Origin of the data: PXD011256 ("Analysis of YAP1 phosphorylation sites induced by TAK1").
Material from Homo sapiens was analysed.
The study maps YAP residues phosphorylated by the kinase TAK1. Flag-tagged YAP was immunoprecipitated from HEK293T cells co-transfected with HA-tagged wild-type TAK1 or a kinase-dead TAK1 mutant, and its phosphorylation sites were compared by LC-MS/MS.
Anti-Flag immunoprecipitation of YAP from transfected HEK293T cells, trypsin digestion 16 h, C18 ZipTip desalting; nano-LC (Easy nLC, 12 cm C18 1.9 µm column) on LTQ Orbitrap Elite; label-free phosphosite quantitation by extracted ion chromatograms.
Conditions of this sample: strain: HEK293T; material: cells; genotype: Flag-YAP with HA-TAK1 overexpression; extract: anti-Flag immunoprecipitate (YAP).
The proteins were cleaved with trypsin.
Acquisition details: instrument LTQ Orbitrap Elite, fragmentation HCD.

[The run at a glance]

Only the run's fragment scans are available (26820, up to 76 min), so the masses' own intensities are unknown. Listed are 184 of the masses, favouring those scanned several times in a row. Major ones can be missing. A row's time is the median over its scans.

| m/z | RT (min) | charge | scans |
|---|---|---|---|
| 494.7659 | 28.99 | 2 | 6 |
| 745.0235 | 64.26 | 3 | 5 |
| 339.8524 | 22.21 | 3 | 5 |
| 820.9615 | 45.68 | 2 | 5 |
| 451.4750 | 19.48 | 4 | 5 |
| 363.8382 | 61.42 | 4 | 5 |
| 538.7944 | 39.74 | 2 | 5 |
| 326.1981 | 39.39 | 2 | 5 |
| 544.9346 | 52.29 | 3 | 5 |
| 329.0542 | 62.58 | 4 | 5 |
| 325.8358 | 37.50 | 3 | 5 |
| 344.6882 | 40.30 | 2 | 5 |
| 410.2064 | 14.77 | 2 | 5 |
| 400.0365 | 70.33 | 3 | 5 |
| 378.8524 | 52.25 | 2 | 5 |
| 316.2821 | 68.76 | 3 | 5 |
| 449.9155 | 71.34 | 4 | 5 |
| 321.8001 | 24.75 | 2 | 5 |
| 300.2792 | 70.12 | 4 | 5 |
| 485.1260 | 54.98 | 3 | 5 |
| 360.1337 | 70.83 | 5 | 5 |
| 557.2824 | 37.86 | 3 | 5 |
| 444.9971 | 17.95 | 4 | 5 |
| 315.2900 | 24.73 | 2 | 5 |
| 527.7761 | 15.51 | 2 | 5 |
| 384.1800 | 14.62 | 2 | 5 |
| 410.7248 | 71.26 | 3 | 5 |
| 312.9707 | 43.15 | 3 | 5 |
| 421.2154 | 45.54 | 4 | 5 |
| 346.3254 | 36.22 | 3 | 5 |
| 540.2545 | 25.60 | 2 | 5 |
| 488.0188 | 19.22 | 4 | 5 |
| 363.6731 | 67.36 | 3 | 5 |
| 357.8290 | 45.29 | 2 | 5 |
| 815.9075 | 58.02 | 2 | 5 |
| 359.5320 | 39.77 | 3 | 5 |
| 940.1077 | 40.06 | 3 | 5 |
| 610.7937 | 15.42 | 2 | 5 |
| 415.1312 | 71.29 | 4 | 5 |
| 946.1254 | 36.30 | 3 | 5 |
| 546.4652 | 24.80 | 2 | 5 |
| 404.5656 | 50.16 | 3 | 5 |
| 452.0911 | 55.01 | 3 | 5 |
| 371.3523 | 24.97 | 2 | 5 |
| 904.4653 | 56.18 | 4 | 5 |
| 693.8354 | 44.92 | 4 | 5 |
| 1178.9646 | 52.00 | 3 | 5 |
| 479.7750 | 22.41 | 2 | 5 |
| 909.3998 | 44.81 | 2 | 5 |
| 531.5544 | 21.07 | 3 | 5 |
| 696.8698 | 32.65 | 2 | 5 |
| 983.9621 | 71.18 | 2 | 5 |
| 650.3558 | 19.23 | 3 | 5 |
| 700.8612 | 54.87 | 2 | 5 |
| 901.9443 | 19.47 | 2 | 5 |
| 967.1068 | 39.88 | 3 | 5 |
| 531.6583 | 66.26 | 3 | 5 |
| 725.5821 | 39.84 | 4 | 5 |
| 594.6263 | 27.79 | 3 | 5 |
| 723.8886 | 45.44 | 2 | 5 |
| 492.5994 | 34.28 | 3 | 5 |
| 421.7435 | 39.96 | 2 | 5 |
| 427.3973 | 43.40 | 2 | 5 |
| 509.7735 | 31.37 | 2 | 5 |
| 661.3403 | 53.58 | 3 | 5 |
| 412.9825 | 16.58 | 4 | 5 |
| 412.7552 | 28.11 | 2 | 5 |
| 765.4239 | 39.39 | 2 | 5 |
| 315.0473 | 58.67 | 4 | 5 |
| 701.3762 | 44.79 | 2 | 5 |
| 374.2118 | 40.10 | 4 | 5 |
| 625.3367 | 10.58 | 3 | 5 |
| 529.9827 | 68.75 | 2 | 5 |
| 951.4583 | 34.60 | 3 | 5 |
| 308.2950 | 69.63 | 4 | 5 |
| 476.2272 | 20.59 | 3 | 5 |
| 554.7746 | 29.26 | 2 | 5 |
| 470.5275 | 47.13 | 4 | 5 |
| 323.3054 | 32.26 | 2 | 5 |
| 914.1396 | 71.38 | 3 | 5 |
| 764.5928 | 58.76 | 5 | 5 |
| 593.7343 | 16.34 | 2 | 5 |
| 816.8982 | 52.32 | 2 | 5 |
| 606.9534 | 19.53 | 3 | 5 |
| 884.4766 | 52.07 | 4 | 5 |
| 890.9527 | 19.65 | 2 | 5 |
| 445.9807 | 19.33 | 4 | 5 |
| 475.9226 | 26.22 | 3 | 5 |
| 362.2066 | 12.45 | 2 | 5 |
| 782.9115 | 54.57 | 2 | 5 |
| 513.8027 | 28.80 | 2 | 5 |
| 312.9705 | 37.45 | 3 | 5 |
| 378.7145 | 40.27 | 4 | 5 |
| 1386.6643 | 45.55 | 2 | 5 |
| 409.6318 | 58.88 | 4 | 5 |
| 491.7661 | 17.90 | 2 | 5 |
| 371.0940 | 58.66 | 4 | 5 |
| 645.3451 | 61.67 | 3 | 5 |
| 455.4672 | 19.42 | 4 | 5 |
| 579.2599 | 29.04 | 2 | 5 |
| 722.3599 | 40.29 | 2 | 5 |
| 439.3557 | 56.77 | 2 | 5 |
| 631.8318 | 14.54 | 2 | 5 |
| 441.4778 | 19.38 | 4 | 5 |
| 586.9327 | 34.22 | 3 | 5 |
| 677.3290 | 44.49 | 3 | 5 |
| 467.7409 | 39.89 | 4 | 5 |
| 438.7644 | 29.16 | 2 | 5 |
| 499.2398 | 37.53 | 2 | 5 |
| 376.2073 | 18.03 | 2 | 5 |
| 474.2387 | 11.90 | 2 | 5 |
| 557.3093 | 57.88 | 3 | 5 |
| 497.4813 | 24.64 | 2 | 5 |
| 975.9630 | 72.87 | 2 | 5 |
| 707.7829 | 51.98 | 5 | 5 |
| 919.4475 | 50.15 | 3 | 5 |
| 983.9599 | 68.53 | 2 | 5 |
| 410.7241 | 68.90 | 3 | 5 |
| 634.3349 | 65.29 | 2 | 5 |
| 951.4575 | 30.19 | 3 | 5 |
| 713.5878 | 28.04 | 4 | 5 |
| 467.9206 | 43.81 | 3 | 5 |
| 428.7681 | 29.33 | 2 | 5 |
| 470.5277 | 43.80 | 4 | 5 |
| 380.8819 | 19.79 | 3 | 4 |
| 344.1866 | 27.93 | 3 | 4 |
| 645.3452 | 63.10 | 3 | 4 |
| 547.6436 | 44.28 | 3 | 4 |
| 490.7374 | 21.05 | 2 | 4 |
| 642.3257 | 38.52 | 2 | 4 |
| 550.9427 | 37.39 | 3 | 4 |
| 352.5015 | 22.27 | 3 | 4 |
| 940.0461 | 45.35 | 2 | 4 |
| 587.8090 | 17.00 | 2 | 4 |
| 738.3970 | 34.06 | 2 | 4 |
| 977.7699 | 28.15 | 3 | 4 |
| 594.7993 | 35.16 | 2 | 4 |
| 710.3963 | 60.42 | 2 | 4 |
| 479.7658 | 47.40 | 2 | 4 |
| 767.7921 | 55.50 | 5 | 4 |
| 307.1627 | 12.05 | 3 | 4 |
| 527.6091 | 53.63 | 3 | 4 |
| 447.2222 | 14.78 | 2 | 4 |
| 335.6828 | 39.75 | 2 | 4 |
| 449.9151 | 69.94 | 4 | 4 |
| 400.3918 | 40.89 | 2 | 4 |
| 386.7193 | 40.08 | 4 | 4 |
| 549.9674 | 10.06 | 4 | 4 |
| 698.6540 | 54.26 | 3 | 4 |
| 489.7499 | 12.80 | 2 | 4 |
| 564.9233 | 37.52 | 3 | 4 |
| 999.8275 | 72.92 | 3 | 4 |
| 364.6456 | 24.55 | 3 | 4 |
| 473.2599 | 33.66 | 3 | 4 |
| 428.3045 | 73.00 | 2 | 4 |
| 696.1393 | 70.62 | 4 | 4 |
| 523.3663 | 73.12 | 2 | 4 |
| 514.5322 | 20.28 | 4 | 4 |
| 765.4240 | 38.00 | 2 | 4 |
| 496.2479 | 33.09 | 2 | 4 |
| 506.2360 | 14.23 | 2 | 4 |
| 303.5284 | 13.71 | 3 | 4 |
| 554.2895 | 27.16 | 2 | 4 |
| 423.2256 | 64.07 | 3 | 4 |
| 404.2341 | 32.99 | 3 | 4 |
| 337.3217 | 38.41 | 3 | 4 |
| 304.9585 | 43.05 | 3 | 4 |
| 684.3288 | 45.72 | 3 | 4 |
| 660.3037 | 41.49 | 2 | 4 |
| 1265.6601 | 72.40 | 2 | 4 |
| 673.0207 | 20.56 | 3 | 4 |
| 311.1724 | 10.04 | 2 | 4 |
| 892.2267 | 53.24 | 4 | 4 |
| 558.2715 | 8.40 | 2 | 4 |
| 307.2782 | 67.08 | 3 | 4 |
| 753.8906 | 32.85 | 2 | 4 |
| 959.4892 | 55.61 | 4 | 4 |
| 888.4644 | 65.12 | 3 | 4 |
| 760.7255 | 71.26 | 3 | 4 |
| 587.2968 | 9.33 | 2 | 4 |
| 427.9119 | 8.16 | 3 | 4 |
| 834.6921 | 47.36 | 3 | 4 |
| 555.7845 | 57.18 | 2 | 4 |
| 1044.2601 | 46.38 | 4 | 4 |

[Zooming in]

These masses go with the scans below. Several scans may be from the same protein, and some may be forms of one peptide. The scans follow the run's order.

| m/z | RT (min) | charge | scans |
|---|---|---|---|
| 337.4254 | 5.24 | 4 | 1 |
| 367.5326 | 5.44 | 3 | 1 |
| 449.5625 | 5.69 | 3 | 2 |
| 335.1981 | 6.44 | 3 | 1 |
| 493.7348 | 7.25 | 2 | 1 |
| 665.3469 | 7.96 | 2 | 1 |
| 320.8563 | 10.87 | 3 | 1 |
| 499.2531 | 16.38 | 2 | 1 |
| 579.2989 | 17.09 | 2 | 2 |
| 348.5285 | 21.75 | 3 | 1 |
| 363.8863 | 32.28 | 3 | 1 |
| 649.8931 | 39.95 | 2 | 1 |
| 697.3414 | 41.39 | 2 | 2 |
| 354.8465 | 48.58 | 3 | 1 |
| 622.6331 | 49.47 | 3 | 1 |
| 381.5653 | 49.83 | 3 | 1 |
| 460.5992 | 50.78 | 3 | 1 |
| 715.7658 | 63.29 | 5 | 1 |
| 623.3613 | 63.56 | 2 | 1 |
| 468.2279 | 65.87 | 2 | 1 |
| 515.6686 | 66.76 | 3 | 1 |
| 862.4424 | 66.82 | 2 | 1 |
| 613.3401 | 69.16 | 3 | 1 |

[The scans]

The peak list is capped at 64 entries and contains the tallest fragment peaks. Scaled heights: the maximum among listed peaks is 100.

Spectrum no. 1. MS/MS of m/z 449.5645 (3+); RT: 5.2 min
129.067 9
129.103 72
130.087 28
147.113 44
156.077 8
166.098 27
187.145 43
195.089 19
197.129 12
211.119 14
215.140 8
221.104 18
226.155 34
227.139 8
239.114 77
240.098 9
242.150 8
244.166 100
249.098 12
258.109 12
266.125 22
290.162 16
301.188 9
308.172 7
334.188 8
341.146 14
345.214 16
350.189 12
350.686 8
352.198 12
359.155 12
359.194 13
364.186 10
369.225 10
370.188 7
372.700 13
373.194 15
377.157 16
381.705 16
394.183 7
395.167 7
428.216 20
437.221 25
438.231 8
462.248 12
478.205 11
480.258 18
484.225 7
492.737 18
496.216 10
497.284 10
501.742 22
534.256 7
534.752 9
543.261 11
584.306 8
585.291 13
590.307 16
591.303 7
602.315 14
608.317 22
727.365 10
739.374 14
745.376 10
Top hit: HTLQQHQETPK
Confidence in the match: 0.90
Matched peaks: {"y1-H2O": 129.103, "y1-NH3": 130.087, "y1": 147.113, "int(TL-CO)": 187.145, "int(TL-H2O)": 197.129, "a2": 211.119, "int(TL)": 215.140, "b2-H2O": 221.104, "y2-H2O": 226.155, "y2-NH3": 227.139, "b2": 239.114, "int(QE-H2O)": 240.098, "int(LQ)": 242.150, "y2": 244.166, "int(QE)": 258.109, "int(QH)": 266.125, "b3-H2O": 334.188, "int(QET-H2O)": 341.146, "y3": 345.214, "b3": 352.198, "int(QET)": 359.155, "b6-H2O++": 364.186, "y6++": 370.188, "b6++": 373.194, "int(HQE-H2O)": 377.157, "int(QQH)": 394.183, "int(HQE)": 395.167, "b7-H2O++": 428.216, "b7++": 437.221, "b4-H2O": 462.248, "b4": 480.258, "b8-H2O++": 492.737, "int(HQET)": 496.216, "b8++": 501.742, "b9-H2O++": 543.261, "y5-H2O": 584.306, "y5-NH3": 585.291, "b5-H2O": 590.307, "y5": 602.315, "b5": 608.317, "b6-H2O": 727.365, "y6": 739.374, "b6": 745.376}

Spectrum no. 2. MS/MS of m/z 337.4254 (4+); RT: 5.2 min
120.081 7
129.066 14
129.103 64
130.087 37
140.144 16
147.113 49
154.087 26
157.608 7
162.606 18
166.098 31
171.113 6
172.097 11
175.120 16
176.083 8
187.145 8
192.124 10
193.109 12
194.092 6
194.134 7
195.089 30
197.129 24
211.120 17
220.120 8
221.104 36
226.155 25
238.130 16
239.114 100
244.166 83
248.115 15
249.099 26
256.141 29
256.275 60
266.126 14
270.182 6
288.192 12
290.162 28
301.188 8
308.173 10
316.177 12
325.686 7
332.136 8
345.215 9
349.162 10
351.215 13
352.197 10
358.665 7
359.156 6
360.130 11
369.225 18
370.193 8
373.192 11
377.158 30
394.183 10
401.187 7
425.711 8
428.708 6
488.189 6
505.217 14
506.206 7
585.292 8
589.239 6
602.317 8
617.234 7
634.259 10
The same neutral mass as scan 1, at another charge and at about the same time. The peaks in common include scan 1's b2, b3, b6++, y1, y2, y3, y5 and y6++.
Top hit: HTLQQHQETPK
Confidence in the match: 0.99
Matched peaks: {"y1-H2O": 129.103, "y1-NH3": 130.087, "y1": 147.113, "a2": 211.120, "b2-H2O": 221.104, "y2-H2O": 226.155, "b2": 239.114, "y2": 244.166, "y3": 345.215, "b3": 352.197, "int(QET)": 359.156, "y6++": 370.193, "b6++": 373.192, "int(QQH)": 394.183, "y7-NH3++": 425.711, "b7-NH3++": 428.708, "y5-NH3": 585.292, "y5": 602.317}

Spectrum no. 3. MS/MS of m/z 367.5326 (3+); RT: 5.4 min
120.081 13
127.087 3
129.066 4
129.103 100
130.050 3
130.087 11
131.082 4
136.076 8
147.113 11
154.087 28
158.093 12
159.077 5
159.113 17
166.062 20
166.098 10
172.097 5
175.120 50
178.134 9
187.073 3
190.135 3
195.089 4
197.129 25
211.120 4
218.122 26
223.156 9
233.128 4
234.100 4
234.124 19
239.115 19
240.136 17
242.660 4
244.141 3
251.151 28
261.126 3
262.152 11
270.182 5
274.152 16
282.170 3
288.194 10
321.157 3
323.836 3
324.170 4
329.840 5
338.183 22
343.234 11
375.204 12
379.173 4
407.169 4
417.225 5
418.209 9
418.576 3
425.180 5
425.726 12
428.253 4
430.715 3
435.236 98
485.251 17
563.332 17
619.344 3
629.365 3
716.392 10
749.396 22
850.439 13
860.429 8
Top hit: IHTGEKPYR
Confidence in the match: 0.90
Matched peaks: {"int(TG-CO)": 131.082, "Y immonium": 136.076, "y1-NH3": 158.093, "int(TG)": 159.077, "y1": 175.120, "int(GE)": 187.073, "int(HT-CO)": 211.120, "y3++": 218.122, "a2": 223.156, "int(PY-CO)": 233.128, "int(HT)": 239.115, "b2": 251.151, "int(PY)": 261.126, "y4++": 282.170, "y2-NH3": 321.157, "y8+++": 329.840, "y2": 338.183, "y6++": 375.204, "y3-H2O": 417.225, "y3-NH3": 418.209, "int(HTGE)": 425.180, "y7++": 425.726, "y3": 435.236, "y8-H2O++": 485.251, "y4": 563.332, "y6": 749.396, "y7": 850.439}

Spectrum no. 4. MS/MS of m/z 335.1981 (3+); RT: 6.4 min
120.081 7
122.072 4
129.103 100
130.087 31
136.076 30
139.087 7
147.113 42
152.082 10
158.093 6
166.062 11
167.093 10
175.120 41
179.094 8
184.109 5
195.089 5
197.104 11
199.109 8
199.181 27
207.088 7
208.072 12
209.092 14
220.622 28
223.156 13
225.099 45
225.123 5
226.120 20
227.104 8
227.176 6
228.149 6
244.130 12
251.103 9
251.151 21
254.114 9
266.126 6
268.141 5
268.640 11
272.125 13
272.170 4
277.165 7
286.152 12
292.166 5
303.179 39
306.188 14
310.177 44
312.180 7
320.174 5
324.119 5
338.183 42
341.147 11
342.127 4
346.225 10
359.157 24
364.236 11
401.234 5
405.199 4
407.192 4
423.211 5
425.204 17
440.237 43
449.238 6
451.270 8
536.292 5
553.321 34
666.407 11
Top hit: SHLIIHQR
Confidence in the match: 0.95
Matched peaks: {"y1-NH3": 158.093, "y1": 175.120, "a2": 197.104, "b2-H2O": 207.088, "y3++": 220.622, "b2": 225.099, "y4++": 277.165, "y2-NH3": 286.152, "y2": 303.179, "y7+++": 306.188, "b3-H2O": 320.174, "b3": 338.183, "int(HLI)": 364.236, "y3-NH3": 423.211, "y3": 440.237, "b4": 451.270, "y4-NH3": 536.292, "y4": 553.321, "y5": 666.407}

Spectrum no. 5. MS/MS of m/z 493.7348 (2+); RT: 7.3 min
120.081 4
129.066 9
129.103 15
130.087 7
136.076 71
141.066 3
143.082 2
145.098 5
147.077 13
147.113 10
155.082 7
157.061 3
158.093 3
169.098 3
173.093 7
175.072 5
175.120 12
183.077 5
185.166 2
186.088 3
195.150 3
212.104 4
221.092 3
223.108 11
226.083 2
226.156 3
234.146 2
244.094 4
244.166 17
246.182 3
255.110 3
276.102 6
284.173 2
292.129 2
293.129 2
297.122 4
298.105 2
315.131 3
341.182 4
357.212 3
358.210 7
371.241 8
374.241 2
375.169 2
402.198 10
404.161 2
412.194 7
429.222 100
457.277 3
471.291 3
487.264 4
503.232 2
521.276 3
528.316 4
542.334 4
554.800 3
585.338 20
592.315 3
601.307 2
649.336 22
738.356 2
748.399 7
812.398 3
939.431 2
Top hit: SSYGAM[Oxidation]QVK
Confidence in the match: 0.99
Matched peaks: {"y1-H2O": 129.103, "y1-NH3": 130.087, "Y immonium": 136.076, "a2": 147.077, "y1": 147.113, "b2-H2O": 157.061, "b2": 175.072, "y2": 246.182, "int(GAM[Oxidation])": 276.102, "int(YGA)": 292.129, "y3-NH3": 357.212, "y3": 374.241, "int(M[Oxidation]QV)": 375.169, "int(GAM[Oxidation]Q)": 404.161, "y4-CH4SO": 457.277, "y4": 521.276, "y5-CH4SO": 528.316, "y6-CH4SO": 585.338, "y5": 592.315, "y6": 649.336, "y7-CH4SO": 748.399, "y7": 812.398}

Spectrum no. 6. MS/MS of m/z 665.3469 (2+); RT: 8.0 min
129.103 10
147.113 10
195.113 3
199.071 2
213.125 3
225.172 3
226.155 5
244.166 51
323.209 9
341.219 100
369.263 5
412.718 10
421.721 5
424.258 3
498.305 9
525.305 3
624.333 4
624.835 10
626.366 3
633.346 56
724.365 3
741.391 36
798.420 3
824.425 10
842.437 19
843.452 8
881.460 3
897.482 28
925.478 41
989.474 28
Top hit: RIVEQDTM[Oxidation]PPK
Confidence in the match: 0.99
Matched peaks: {"y1-H2O": 129.103, "y1": 147.113, "int(PP)": 195.113, "y2-H2O": 226.155, "y2": 244.166, "y3-H2O": 323.209, "y3": 341.219, "b3": 369.263, "b7-H2O++": 412.718, "b7++": 421.721, "y4-CH4SO": 424.258, "b4": 498.305, "y5-CH4SO": 525.305, "b5": 626.366, "parent-CH4SO++": 633.346, "b6-NH3": 724.365, "b6": 741.391, "b7-H2O": 824.425, "b7": 842.437, "b8-CH4SO": 925.478, "b8": 989.474}

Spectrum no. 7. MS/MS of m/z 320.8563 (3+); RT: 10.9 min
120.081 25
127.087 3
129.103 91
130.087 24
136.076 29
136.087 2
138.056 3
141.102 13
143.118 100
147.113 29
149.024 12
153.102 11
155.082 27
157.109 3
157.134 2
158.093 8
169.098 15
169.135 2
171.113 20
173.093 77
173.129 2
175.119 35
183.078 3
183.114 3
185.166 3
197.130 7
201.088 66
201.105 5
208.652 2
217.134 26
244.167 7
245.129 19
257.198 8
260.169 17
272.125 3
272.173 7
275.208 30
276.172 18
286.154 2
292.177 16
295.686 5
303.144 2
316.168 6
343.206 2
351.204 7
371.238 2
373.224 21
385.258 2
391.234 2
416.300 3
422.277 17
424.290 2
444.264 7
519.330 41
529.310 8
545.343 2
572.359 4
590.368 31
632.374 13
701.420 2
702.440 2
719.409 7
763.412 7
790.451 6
Top hit: AVAEAPFKK
Confidence in the match: 0.99
Matched peaks: {"F immonium": 120.081, "y1-H2O": 129.103, "y1-NH3": 130.087, "a2": 143.118, "y1": 147.113, "b2-H2O": 153.102, "b2": 171.113, "y2-H2O": 257.198, "y4++": 260.169, "int(AEA)": 272.125, "y2": 275.208, "y5++": 295.686, "int(APF)": 316.168, "y6-H2O++": 351.204, "int(PFK)": 373.224, "y3": 422.277, "int(APFK)": 444.264, "y4": 519.330, "y5": 590.368, "y6": 719.409, "y7": 790.451}

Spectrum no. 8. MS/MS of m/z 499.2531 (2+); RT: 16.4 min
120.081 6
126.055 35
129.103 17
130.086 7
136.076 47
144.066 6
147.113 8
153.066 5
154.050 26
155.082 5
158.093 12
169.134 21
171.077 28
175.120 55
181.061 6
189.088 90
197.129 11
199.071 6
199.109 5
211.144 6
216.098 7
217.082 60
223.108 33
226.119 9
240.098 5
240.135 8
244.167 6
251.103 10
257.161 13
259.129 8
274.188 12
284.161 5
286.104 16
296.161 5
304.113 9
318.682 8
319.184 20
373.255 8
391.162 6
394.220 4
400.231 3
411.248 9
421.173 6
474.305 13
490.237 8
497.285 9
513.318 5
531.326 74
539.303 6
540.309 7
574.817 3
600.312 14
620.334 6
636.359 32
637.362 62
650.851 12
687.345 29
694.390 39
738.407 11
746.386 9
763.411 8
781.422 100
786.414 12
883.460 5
Top hit: SESYGTVVR
Confidence in the match: 0.99
Matched peaks: {"Y immonium": 136.076, "y1-NH3": 158.093, "y1": 175.120, "a2": 189.088, "b2-H2O": 199.071, "b2": 217.082, "int(SY-CO)": 223.108, "int(SY)": 251.103, "y2-NH3": 257.161, "y2": 274.188, "b3-H2O": 286.104, "b3": 304.113, "y3": 373.255, "y4": 474.305, "y5-H2O": 513.318, "y5": 531.326, "y6": 694.390, "y7-H2O": 763.411, "y7": 781.422}

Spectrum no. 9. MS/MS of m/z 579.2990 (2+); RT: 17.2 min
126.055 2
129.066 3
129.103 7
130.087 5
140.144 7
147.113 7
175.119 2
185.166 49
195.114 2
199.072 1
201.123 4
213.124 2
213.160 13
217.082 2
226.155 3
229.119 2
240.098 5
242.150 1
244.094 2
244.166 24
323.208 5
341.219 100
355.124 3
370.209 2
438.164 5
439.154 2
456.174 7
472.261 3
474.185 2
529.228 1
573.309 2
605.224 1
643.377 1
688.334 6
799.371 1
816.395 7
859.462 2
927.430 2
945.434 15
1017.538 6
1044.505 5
Relative to scan 6, the neutral mass is about 172.10 Da lighter. The peaks in common include that scan's y1, y2 and y3.
Top hit: IVEQDTMPPK
Confidence in the match: 0.99
Matched peaks: {"y1-H2O": 129.103, "y1-NH3": 130.087, "y1": 147.113, "a2": 185.166, "int(PP)": 195.114, "int(DT-H2O)": 199.072, "int(VE-CO)": 201.123, "b2": 213.160, "int(DT)": 217.082, "y2-H2O": 226.155, "int(VE)": 229.119, "int(QD)": 244.094, "y2": 244.166, "y3-H2O": 323.208, "y3": 341.219, "y4": 472.261, "int(EQDT)": 474.185, "y5": 573.309, "y6": 688.334, "b7-H2O": 799.371, "y7": 816.395, "y8-H2O": 927.430, "y8": 945.434, "y9": 1044.505}

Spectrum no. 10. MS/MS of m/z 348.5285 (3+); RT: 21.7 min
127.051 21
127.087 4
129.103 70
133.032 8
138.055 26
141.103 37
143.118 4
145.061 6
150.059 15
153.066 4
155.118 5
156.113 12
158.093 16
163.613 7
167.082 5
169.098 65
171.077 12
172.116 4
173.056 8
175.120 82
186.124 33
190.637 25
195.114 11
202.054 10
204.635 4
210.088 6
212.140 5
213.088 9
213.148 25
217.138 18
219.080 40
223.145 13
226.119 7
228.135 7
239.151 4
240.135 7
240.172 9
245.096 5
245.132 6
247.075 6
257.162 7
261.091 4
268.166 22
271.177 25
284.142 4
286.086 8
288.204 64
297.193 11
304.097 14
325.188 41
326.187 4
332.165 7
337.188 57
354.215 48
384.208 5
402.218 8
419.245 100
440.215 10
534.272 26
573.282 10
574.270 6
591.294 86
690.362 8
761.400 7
Top hit: GKPAVGDMLR
Confidence in the match: 0.99
Matched peaks: {"int(GD-CO)": 145.061, "y1-NH3": 158.093, "b2-NH3": 169.098, "int(GD)": 173.056, "y1": 175.120, "b2": 186.124, "int(ML-CO)": 217.138, "int(DM-CO)": 219.080, "int(AVG)": 228.135, "int(ML)": 245.132, "int(DM)": 247.075, "int(PAV)": 268.166, "y2-NH3": 271.177, "y2": 288.204, "int(KPA)": 297.193, "int(GDM)": 304.097, "int(PAVG)": 325.188, "b4-NH3": 337.188, "b4": 354.215, "y3-NH3": 402.218, "y3": 419.245, "int(PAVGD)": 440.215, "y4": 534.272, "y5-H2O": 573.282, "y5-NH3": 574.270, "y5": 591.294, "y6": 690.362, "y7": 761.400}

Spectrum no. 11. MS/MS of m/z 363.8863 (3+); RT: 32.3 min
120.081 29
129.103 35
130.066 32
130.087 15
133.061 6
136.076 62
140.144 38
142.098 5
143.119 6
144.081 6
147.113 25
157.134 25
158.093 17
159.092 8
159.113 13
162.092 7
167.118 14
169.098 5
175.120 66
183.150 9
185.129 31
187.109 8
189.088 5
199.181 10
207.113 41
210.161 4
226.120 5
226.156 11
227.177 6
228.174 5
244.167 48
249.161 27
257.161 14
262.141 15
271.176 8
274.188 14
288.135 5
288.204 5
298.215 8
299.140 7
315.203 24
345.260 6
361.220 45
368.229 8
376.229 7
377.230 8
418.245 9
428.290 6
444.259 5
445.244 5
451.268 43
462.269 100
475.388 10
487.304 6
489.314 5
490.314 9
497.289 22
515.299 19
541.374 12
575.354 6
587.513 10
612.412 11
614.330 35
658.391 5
Top hit: KVWTITSVR
Confidence in the match: 0.99
Matched peaks: {"y1-NH3": 158.093, "W immonium": 159.092, "y1": 175.120, "b2-H2O": 210.161, "b2": 228.174, "y2-NH3": 257.161, "y2": 274.188, "y3": 361.220, "y4-H2O": 444.259, "y4-NH3": 445.244, "y4": 462.269, "a4": 487.304, "b4-H2O": 497.289, "b4": 515.299, "y5": 575.354, "y6-H2O": 658.391}

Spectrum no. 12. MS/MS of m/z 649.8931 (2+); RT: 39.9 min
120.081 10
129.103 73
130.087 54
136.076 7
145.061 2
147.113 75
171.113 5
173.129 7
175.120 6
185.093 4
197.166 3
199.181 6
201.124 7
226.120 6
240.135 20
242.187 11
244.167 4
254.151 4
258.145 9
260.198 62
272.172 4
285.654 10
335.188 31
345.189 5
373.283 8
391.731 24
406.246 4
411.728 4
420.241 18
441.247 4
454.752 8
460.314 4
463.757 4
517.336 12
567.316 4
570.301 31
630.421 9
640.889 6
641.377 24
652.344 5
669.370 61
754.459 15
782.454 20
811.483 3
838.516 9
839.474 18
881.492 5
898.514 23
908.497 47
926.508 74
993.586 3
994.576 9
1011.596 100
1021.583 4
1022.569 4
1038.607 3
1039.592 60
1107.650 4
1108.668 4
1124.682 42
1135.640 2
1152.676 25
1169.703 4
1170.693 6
Top hit: RTSPQVLGSILK
Confidence in the match: 0.99
Matched peaks: {"y1-H2O": 129.103, "y1-NH3": 130.087, "int(GS)": 145.061, "y1": 147.113, "int(LG)": 171.113, "int(SI-CO)": 173.129, "int(SP)": 185.093, "int(SI)": 201.124, "int(PQ)": 226.120, "int(LGS-H2O)": 240.135, "y2-H2O": 242.187, "int(LGS)": 258.145, "y2": 260.198, "b6++": 335.188, "b3": 345.189, "y3": 373.283, "b7++": 391.731, "b8-NH3++": 411.728, "b8++": 420.241, "b9-H2O++": 454.752, "y4": 460.314, "b9++": 463.757, "y5": 517.336, "b5": 570.301, "y6": 630.421, "parent-H2O++": 640.889, "parent-NH3++": 641.377, "b6-NH3": 652.344, "b6": 669.370, "a7": 754.459, "b7": 782.454, "a8": 811.483, "b8": 839.474, "a9": 898.514, "b9-H2O": 908.497, "b9": 926.508, "a10": 1011.596, "b10-H2O": 1021.583, "b10-NH3": 1022.569, "b10": 1039.592, "a11": 1124.682, "b11-NH3": 1135.640, "b11": 1152.676}

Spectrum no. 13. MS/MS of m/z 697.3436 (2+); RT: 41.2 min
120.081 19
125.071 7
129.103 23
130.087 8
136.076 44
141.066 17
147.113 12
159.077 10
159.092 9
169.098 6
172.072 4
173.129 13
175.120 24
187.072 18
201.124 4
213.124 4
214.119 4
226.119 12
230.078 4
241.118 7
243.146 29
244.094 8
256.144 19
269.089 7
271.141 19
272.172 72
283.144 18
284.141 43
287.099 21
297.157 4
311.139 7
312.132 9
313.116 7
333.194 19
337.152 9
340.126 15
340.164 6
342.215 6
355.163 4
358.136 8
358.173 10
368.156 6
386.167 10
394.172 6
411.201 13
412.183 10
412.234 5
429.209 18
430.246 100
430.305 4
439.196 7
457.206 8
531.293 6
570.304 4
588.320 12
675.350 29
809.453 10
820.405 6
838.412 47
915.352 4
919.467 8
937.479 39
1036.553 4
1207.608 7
Top hit: ADGGGVVYSGTPWK
Confidence in the match: 0.99
Matched peaks: {"y1-H2O": 129.103, "y1-NH3": 130.087, "Y immonium": 136.076, "y1": 147.113, "a2": 159.077, "W immonium": 159.092, "int(GGG)": 172.072, "b2": 187.072, "int(GGV)": 214.119, "int(DGG)": 230.078, "b3": 244.094, "int(PW-CO)": 256.144, "int(GGGV)": 271.141, "int(PW)": 284.141, "int(DGGG)": 287.099, "y2": 333.194, "b5-H2O": 340.126, "b5": 358.136, "y7-NH3++": 411.201, "y3-H2O": 412.234, "a6": 429.209, "y3": 430.246, "b6-H2O": 439.196, "b6": 457.206, "y4": 531.293, "y5-H2O": 570.304, "y5": 588.320, "y6": 675.350, "y7-H2O": 820.405, "y7": 838.412, "y8-H2O": 919.467, "y8": 937.479, "y9": 1036.553, "y12": 1207.608}

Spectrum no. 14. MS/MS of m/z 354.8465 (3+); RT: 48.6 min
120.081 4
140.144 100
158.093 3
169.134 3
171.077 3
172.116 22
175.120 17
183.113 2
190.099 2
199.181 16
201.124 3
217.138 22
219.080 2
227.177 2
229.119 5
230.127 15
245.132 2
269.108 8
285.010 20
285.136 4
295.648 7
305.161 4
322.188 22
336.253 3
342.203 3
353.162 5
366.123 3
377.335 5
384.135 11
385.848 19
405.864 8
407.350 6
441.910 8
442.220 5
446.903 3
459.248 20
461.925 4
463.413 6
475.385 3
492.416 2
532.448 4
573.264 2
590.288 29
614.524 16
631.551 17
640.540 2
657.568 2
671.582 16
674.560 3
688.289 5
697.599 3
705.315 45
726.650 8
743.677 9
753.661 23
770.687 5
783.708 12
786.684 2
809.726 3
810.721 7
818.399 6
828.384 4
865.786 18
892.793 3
Top hit: MLIDMHFR
Confidence in the match: 0.99
Matched peaks: {"F immonium": 120.081, "y1-NH3": 158.093, "y1": 175.120, "a2": 217.138, "y3++": 230.127, "b2": 245.132, "y4++": 295.648, "y2-NH3": 305.161, "y2": 322.188, "int(LID)": 342.203, "y5++": 353.162, "int(DMH)": 384.135, "y3-NH3": 442.220, "y3": 459.248, "y4-NH3": 573.264, "y4": 590.288, "y5-NH3": 688.289, "y5": 705.315, "y6": 818.399}

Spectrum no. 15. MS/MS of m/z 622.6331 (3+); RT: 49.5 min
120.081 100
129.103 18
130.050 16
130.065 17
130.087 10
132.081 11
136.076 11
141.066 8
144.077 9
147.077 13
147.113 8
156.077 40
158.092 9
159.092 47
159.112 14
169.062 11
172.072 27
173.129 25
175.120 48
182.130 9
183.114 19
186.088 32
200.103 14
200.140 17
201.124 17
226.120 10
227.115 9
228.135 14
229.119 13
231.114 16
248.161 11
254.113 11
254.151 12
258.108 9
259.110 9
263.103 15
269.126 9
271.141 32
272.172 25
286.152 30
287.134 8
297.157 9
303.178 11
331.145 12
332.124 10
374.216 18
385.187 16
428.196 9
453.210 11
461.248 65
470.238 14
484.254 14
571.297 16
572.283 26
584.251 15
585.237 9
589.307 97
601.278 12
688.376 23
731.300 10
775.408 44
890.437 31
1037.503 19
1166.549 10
Top hit: NGVQAMVEFDSVQSAQR
Confidence in the match: 0.99
Matched peaks: {"F immonium": 120.081, "a2": 144.077, "y1-NH3": 158.092, "b2": 172.072, "y1": 175.120, "int(QA)": 200.103, "int(VQ-CO)": 200.140, "int(VE-CO)": 201.124, "int(VQ)": 228.135, "int(VE)": 229.119, "b3-NH3": 254.113, "int(FD)": 263.103, "int(QSA-H2O)": 269.126, "b3": 271.141, "y2-NH3": 286.152, "int(QSA)": 287.134, "y2": 303.178, "int(QAM)": 331.145, "y3": 374.216, "b5-NH3": 453.210, "y4": 461.248, "b5": 470.238, "y5-H2O": 571.297, "y5-NH3": 572.283, "b6-NH3": 584.251, "y5": 589.307, "b6": 601.278, "y6": 688.376, "y7": 775.408, "y8": 890.437, "y9": 1037.503, "y10": 1166.549}

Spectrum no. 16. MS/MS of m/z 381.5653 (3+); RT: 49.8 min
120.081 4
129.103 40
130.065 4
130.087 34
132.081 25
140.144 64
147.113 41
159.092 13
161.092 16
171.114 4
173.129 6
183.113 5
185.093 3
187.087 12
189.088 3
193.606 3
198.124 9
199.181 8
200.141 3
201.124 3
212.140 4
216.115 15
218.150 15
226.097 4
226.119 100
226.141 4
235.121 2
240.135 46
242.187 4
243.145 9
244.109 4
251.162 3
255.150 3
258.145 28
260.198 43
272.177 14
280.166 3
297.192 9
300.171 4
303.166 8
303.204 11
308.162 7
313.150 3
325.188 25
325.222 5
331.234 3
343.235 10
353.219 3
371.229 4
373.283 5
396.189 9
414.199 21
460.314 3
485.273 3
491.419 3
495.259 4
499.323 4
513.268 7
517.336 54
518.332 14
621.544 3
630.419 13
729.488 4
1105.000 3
Against scan 12, this peptide measures about 156.10 Da lighter. The peaks in common include that scan's y1, y2, y3, y4, y5 and y6. Moved by the same mass: that scan's b3 to 189.088 (b2 here), b5 to 414.199 (b4 here), b6 to 513.268 (b5 here).
Top hit: TSPQVLGSILK
Confidence in the match: 0.99
Matched peaks: {"y1-H2O": 129.103, "y1-NH3": 130.087, "y1": 147.113, "a2": 161.092, "b2": 189.088, "y2-H2O": 242.187, "a3": 258.145, "y2": 260.198, "int(SPQ)": 313.150, "int(PQV)": 325.188, "int(LGSI)": 371.229, "y3": 373.283, "b4-H2O": 396.189, "b4": 414.199, "y4": 460.314, "a5": 485.273, "b5-H2O": 495.259, "y5-H2O": 499.323, "b5": 513.268, "y5": 517.336, "y6": 630.419, "y7": 729.488}

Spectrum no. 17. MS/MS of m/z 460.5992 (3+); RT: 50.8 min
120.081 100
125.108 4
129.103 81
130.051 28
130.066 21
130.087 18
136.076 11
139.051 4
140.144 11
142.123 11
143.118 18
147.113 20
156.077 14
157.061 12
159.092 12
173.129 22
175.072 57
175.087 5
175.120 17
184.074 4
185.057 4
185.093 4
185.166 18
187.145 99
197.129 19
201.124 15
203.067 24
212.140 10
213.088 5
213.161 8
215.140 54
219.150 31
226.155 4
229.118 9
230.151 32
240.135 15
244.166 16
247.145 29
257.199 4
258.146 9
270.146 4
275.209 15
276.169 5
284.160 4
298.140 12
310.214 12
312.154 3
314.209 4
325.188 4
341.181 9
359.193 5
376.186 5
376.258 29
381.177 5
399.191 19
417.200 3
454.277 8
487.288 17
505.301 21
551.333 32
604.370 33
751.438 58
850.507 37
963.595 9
Top hit: DSLTLVFVETKK
Confidence in the match: 0.99
Matched peaks: {"F immonium": 120.081, "y1-H2O": 129.103, "y1-NH3": 130.087, "y1": 147.113, "a2": 175.072, "b2-H2O": 185.057, "b2": 203.067, "y2-H2O": 257.199, "y2": 275.209, "b3-H2O": 298.140, "int(TLV)": 314.209, "int(ETK-H2O)": 341.181, "int(ETK)": 359.193, "int(FVE)": 376.186, "y3": 376.258, "b4-H2O": 399.191, "b4": 417.200, "y4-H2O": 487.288, "y4": 505.301, "y5": 604.370, "y6": 751.438, "y7": 850.507, "y8": 963.595}

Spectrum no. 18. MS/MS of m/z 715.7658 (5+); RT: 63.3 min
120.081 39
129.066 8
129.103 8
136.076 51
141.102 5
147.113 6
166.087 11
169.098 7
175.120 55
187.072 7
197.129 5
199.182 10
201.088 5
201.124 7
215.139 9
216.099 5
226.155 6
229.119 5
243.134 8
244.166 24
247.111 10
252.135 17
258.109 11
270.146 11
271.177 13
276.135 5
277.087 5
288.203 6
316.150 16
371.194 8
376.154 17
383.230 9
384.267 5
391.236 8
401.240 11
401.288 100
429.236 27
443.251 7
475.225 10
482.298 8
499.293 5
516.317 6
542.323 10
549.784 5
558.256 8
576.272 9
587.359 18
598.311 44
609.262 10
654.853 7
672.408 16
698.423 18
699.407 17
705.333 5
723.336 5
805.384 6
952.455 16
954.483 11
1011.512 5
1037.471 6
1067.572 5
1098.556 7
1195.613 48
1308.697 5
Top hit: VM[Oxidation]EVTFQGEYPATLVSQGAEIIPSGTEHPVFPK
Confidence in the match: 0.90
Matched peaks: {"F immonium": 120.081, "y1-H2O": 129.103, "Y immonium": 136.076, "y1": 147.113, "y2-H2O": 226.155, "y2": 244.166, "b2": 247.111, "int(PAT-H2O)": 252.135, "int(GAE)": 258.109, "int(PAT)": 270.146, "int(GAEI)": 371.194, "b3": 376.154, "int(PATL)": 383.230, "y3": 391.236, "int(TLVS)": 401.240, "b4": 475.225, "int(PATLV)": 482.298, "y10++": 549.784, "b5-H2O": 558.256, "b5": 576.272, "y5": 587.359, "y11++": 598.311, "int(PSGTEH)": 609.262, "y12++": 654.853, "b6-H2O": 705.333, "b6": 723.336, "b9": 1037.471, "y10": 1098.556, "y11": 1195.613, "y12": 1308.697}

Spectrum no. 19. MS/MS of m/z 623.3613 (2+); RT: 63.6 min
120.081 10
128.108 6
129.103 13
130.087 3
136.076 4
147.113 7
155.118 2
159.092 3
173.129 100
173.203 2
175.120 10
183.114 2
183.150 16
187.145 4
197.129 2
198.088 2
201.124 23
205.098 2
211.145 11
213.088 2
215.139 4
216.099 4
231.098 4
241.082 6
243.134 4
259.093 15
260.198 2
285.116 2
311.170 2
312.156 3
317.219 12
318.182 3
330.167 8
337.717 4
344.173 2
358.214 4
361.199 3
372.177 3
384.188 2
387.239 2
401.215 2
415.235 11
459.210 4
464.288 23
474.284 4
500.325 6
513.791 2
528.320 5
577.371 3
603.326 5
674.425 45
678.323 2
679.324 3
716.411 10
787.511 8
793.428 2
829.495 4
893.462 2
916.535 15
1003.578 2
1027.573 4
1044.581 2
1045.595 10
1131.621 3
Top hit: SIEEIPIFGLK
Confidence in the match: 0.99
Matched peaks: {"F immonium": 120.081, "y1-H2O": 129.103, "y1-NH3": 130.087, "y1": 147.113, "a2": 173.129, "b2-H2O": 183.114, "int(IP-CO)": 183.150, "b2": 201.124, "int(FG)": 205.098, "int(IP)": 211.145, "int(IE-CO)": 215.139, "int(EE-CO)": 231.098, "int(EE-H2O)": 241.082, "int(IE)": 243.134, "int(EE)": 259.093, "y2": 260.198, "b3-H2O": 312.156, "y3": 317.219, "int(IFG)": 318.182, "b3": 330.167, "y6++": 337.717, "int(PIF)": 358.214, "int(IEE)": 372.177, "int(PIFG)": 415.235, "b4": 459.210, "y4": 464.288, "int(PIFGL)": 528.320, "y5": 577.371, "y6": 674.425, "y7": 787.511, "y9": 1045.595}

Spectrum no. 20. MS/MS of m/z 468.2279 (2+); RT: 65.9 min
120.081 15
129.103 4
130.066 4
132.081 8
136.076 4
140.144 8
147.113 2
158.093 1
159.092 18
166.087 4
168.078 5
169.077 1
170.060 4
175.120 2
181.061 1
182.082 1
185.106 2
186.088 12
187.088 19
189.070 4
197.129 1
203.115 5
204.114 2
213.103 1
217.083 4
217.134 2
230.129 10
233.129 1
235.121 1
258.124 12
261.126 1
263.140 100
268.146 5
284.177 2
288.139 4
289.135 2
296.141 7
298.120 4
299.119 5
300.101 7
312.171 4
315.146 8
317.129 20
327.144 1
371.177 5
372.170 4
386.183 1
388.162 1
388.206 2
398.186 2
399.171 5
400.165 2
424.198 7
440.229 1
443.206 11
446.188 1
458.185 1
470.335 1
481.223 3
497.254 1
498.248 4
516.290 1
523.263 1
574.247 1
Top hit: AWQGMVPF
Confidence in the match: 0.98
Matched peaks: {"F immonium": 120.081, "int(QG-CO)": 158.093, "W immonium": 159.092, "y1": 166.087, "int(QG)": 186.088, "int(GM)": 189.070, "int(VP)": 197.129, "a2": 230.129, "b2": 258.124, "y2": 263.140, "int(GMV)": 288.139, "int(WQ)": 315.146, "int(QGM)": 317.129, "int(WQG)": 372.170, "b3": 386.183, "b4": 443.206, "b5": 574.247}

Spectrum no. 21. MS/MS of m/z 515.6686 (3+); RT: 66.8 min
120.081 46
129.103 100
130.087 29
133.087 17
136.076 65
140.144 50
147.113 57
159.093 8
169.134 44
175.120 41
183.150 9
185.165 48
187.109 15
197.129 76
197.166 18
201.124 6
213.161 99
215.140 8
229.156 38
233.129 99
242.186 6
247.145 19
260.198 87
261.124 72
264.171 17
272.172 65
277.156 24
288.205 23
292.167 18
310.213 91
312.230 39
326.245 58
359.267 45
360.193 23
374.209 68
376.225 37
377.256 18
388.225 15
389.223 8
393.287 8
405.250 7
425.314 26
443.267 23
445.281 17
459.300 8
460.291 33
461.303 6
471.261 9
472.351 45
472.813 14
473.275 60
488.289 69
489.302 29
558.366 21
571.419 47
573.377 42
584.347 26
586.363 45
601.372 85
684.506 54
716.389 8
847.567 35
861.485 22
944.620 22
Top hit: KYPVLPYLVLVLK
Confidence in the match: 0.99
Matched peaks: {"y1-H2O": 129.103, "y1-NH3": 130.087, "Y immonium": 136.076, "y1": 147.113, "y2-H2O": 242.186, "y2": 260.198, "a2": 264.171, "b2": 292.167, "int(PVL)": 310.213, "int(VLV)": 312.230, "int(LVL)": 326.245, "y3": 359.267, "int(YPV)": 360.193, "int(LPY)": 374.209, "int(YLV)": 376.225, "b3": 389.223, "int(LVLV)": 425.314, "a4": 460.291, "b4-NH3": 471.261, "y4": 472.351, "y8++": 472.813, "int(YPVL)": 473.275, "b4": 488.289, "y5": 571.419, "a5": 573.377, "b5-NH3": 584.347, "int(PYLVL)": 586.363, "b5": 601.372, "y6": 684.506, "y7": 847.567, "b7": 861.485, "y8": 944.620}

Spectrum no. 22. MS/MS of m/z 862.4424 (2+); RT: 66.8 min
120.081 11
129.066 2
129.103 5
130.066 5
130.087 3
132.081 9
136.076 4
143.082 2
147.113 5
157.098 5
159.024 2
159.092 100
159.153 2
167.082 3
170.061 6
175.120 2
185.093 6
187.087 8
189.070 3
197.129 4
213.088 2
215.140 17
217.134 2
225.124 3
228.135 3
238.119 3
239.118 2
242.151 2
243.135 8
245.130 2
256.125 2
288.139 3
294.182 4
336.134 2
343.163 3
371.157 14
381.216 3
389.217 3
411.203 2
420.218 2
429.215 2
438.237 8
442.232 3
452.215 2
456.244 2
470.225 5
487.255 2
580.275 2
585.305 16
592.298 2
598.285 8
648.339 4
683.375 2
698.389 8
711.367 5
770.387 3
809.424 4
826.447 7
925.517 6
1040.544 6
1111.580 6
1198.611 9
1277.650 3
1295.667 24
Top hit: ELWPSADVQIFGSFK
Confidence in the match: 0.99
Matched peaks: {"F immonium": 120.081, "y1-H2O": 129.103, "y1-NH3": 130.087, "y1": 147.113, "int(PS-CO)": 157.098, "W immonium": 159.092, "int(PS-H2O)": 167.082, "int(PS)": 185.093, "a2": 215.140, "b2-H2O": 225.124, "int(VQ)": 228.135, "int(QI)": 242.151, "b2": 243.135, "y2": 294.182, "int(DVQ)": 343.163, "int(PSAD)": 371.157, "y3": 381.216, "int(QIF)": 389.217, "b3-H2O": 411.203, "b3": 429.215, "y4": 438.237, "int(DVQI)": 456.244, "int(PSADV)": 470.225, "y5": 585.305, "int(PSADVQ)": 598.285, "y12++": 648.339, "y6": 698.389, "y7-NH3": 809.424, "y7": 826.447, "y8": 925.517, "y9": 1040.544, "y10": 1111.580, "y11": 1198.611, "y12-H2O": 1277.650, "y12": 1295.667}

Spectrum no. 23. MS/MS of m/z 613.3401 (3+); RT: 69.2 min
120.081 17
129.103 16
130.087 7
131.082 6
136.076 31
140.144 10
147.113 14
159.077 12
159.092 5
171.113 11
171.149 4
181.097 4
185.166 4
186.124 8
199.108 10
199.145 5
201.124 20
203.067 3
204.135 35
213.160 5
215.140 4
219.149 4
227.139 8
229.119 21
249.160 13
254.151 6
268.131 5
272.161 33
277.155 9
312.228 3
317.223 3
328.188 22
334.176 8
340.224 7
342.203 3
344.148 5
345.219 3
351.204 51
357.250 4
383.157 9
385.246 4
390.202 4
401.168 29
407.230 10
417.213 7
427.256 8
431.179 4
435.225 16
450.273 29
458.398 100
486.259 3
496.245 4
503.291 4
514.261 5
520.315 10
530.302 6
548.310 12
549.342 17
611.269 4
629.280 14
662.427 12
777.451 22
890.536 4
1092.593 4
Top hit: TGLYLPTSDIDLVVFGK
Confidence in the match: 0.99
Matched peaks: {"F immonium": 120.081, "y1-H2O": 129.103, "y1-NH3": 130.087, "a2": 131.082, "Y immonium": 136.076, "y1": 147.113, "b2": 159.077, "int(GL)": 171.113, "int(VV-CO)": 171.149, "int(PT-H2O)": 181.097, "int(LV-CO)": 185.166, "y2-H2O": 186.124, "int(PT)": 199.108, "int(VV)": 199.145, "int(DI-CO)": 201.124, "int(SD)": 203.067, "y2": 204.135, "int(LV)": 213.160, "int(DI)": 229.119, "int(LY-CO)": 249.160, "b3-H2O": 254.151, "b3": 272.161, "int(LY)": 277.155, "int(LVV)": 312.228, "int(DLV)": 328.188, "y3-NH3": 334.176, "int(IDL)": 342.203, "int(DID)": 344.148, "y3": 351.204, "int(PTSD)": 401.168, "a4": 407.230, "b4-H2O": 417.213, "int(DLVV)": 427.256, "int(SDID)": 431.179, "b4": 435.225, "y4": 450.273, "y9++": 503.291, "a5": 520.315, "b5-H2O": 530.302, "b5": 548.310, "y5": 549.342, "int(PTSDID)": 629.280, "y6": 662.427, "y7": 777.451, "y8": 890.536, "y10": 1092.593}

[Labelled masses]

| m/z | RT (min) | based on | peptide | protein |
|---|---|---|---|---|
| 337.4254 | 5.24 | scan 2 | HTLQQHQETPK | NUFIP2 |
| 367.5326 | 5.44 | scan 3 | IHTGEKPYR | ZNF7 (or a close relative) |
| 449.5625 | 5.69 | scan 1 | HTLQQHQETPK | NUFIP2 |
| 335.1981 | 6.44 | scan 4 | SHLIIHQR | ZNF7 (or a close relative) |
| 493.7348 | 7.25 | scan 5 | SSYGAM[Oxidation]QVK | TENT4B (or a close relative) |
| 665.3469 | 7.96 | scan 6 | RIVEQDTM[Oxidation]PPK | DDX3X (or a close relative) |
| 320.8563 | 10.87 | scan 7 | AVAEAPFKK | EME1 |
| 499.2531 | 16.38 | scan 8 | SESYGTVVR | ZNF7 |
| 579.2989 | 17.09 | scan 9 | IVEQDTMPPK | DDX3X (or a close relative) |
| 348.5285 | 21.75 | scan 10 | GKPAVGDMLR | NUFIP2 |
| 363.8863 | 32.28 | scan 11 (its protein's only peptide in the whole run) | KVWTITSVR | NOLC1 (rests on one peptide) |
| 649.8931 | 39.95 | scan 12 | RTSPQVLGSILK | NUFIP2 |
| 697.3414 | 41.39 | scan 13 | ADGGGVVYSGTPWK | TENT4B |
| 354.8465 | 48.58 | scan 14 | MLIDMHFR | FMR1 |
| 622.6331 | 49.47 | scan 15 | NGVQAMVEFDSVQSAQR | HNRNPL |
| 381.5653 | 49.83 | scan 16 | TSPQVLGSILK | NUFIP2 |
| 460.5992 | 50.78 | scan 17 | DSLTLVFVETKK | DDX3X (or a close relative) |
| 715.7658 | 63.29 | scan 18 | VM[Oxidation]EVTFQGEYPATLVSQGAEIIPSGTEHPVFPK | NUFIP2 |
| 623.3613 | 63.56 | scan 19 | SIEEIPIFGLK | CPSF6 |
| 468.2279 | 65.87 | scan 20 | AWQGMVPF | FMR1 |
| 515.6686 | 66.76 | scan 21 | KYPVLPYLVLVLK | TENT4B |
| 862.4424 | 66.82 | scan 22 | ELWPSADVQIFGSFK | TENT4B |
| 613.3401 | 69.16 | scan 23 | TGLYLPTSDIDLVVFGK | TENT4B (or a close relative) |

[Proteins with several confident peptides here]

- Scans 1, 2, 10, 12, 16 and 18: 5 peptides of FMR1-interacting protein NUFIP2 (NUFIP2, Q7Z417). These scans cover residues 79-89, 292-301, 531-563 and 570-581 of its 695 residues.
- Scans 3, 4 and 8: 3 peptides of Zinc finger protein 7 (ZNF7, P17097). These scans cover residues 102-110, 299-307 and 647-654 of its 686 residues. 2 of the peptides could also come from a close relative.
- Scans 5, 13, 21, 22 and 23: 5 peptides of Terminal nucleotidyltransferase 4B (TENT4B, Q8NDF8). These scans cover residues 96-109, 154-185, 253-265 and 373-381 of its 572 residues. 2 of the peptides could also come from a close relative.
- Scans 6, 9 and 17: 3 peptides of ATP-dependent RNA helicase DDX3X (DDX3X, O00571). These scans cover residues 363-373 and 441-452 of its 662 residues. Each could also come from a close relative.
- Scans 14 and 20: 2 peptides of Fragile X messenger ribonucleoprotein 1 (FMR1, Q06787). These scans cover residues 183-190 and 394-401 of its 632 residues.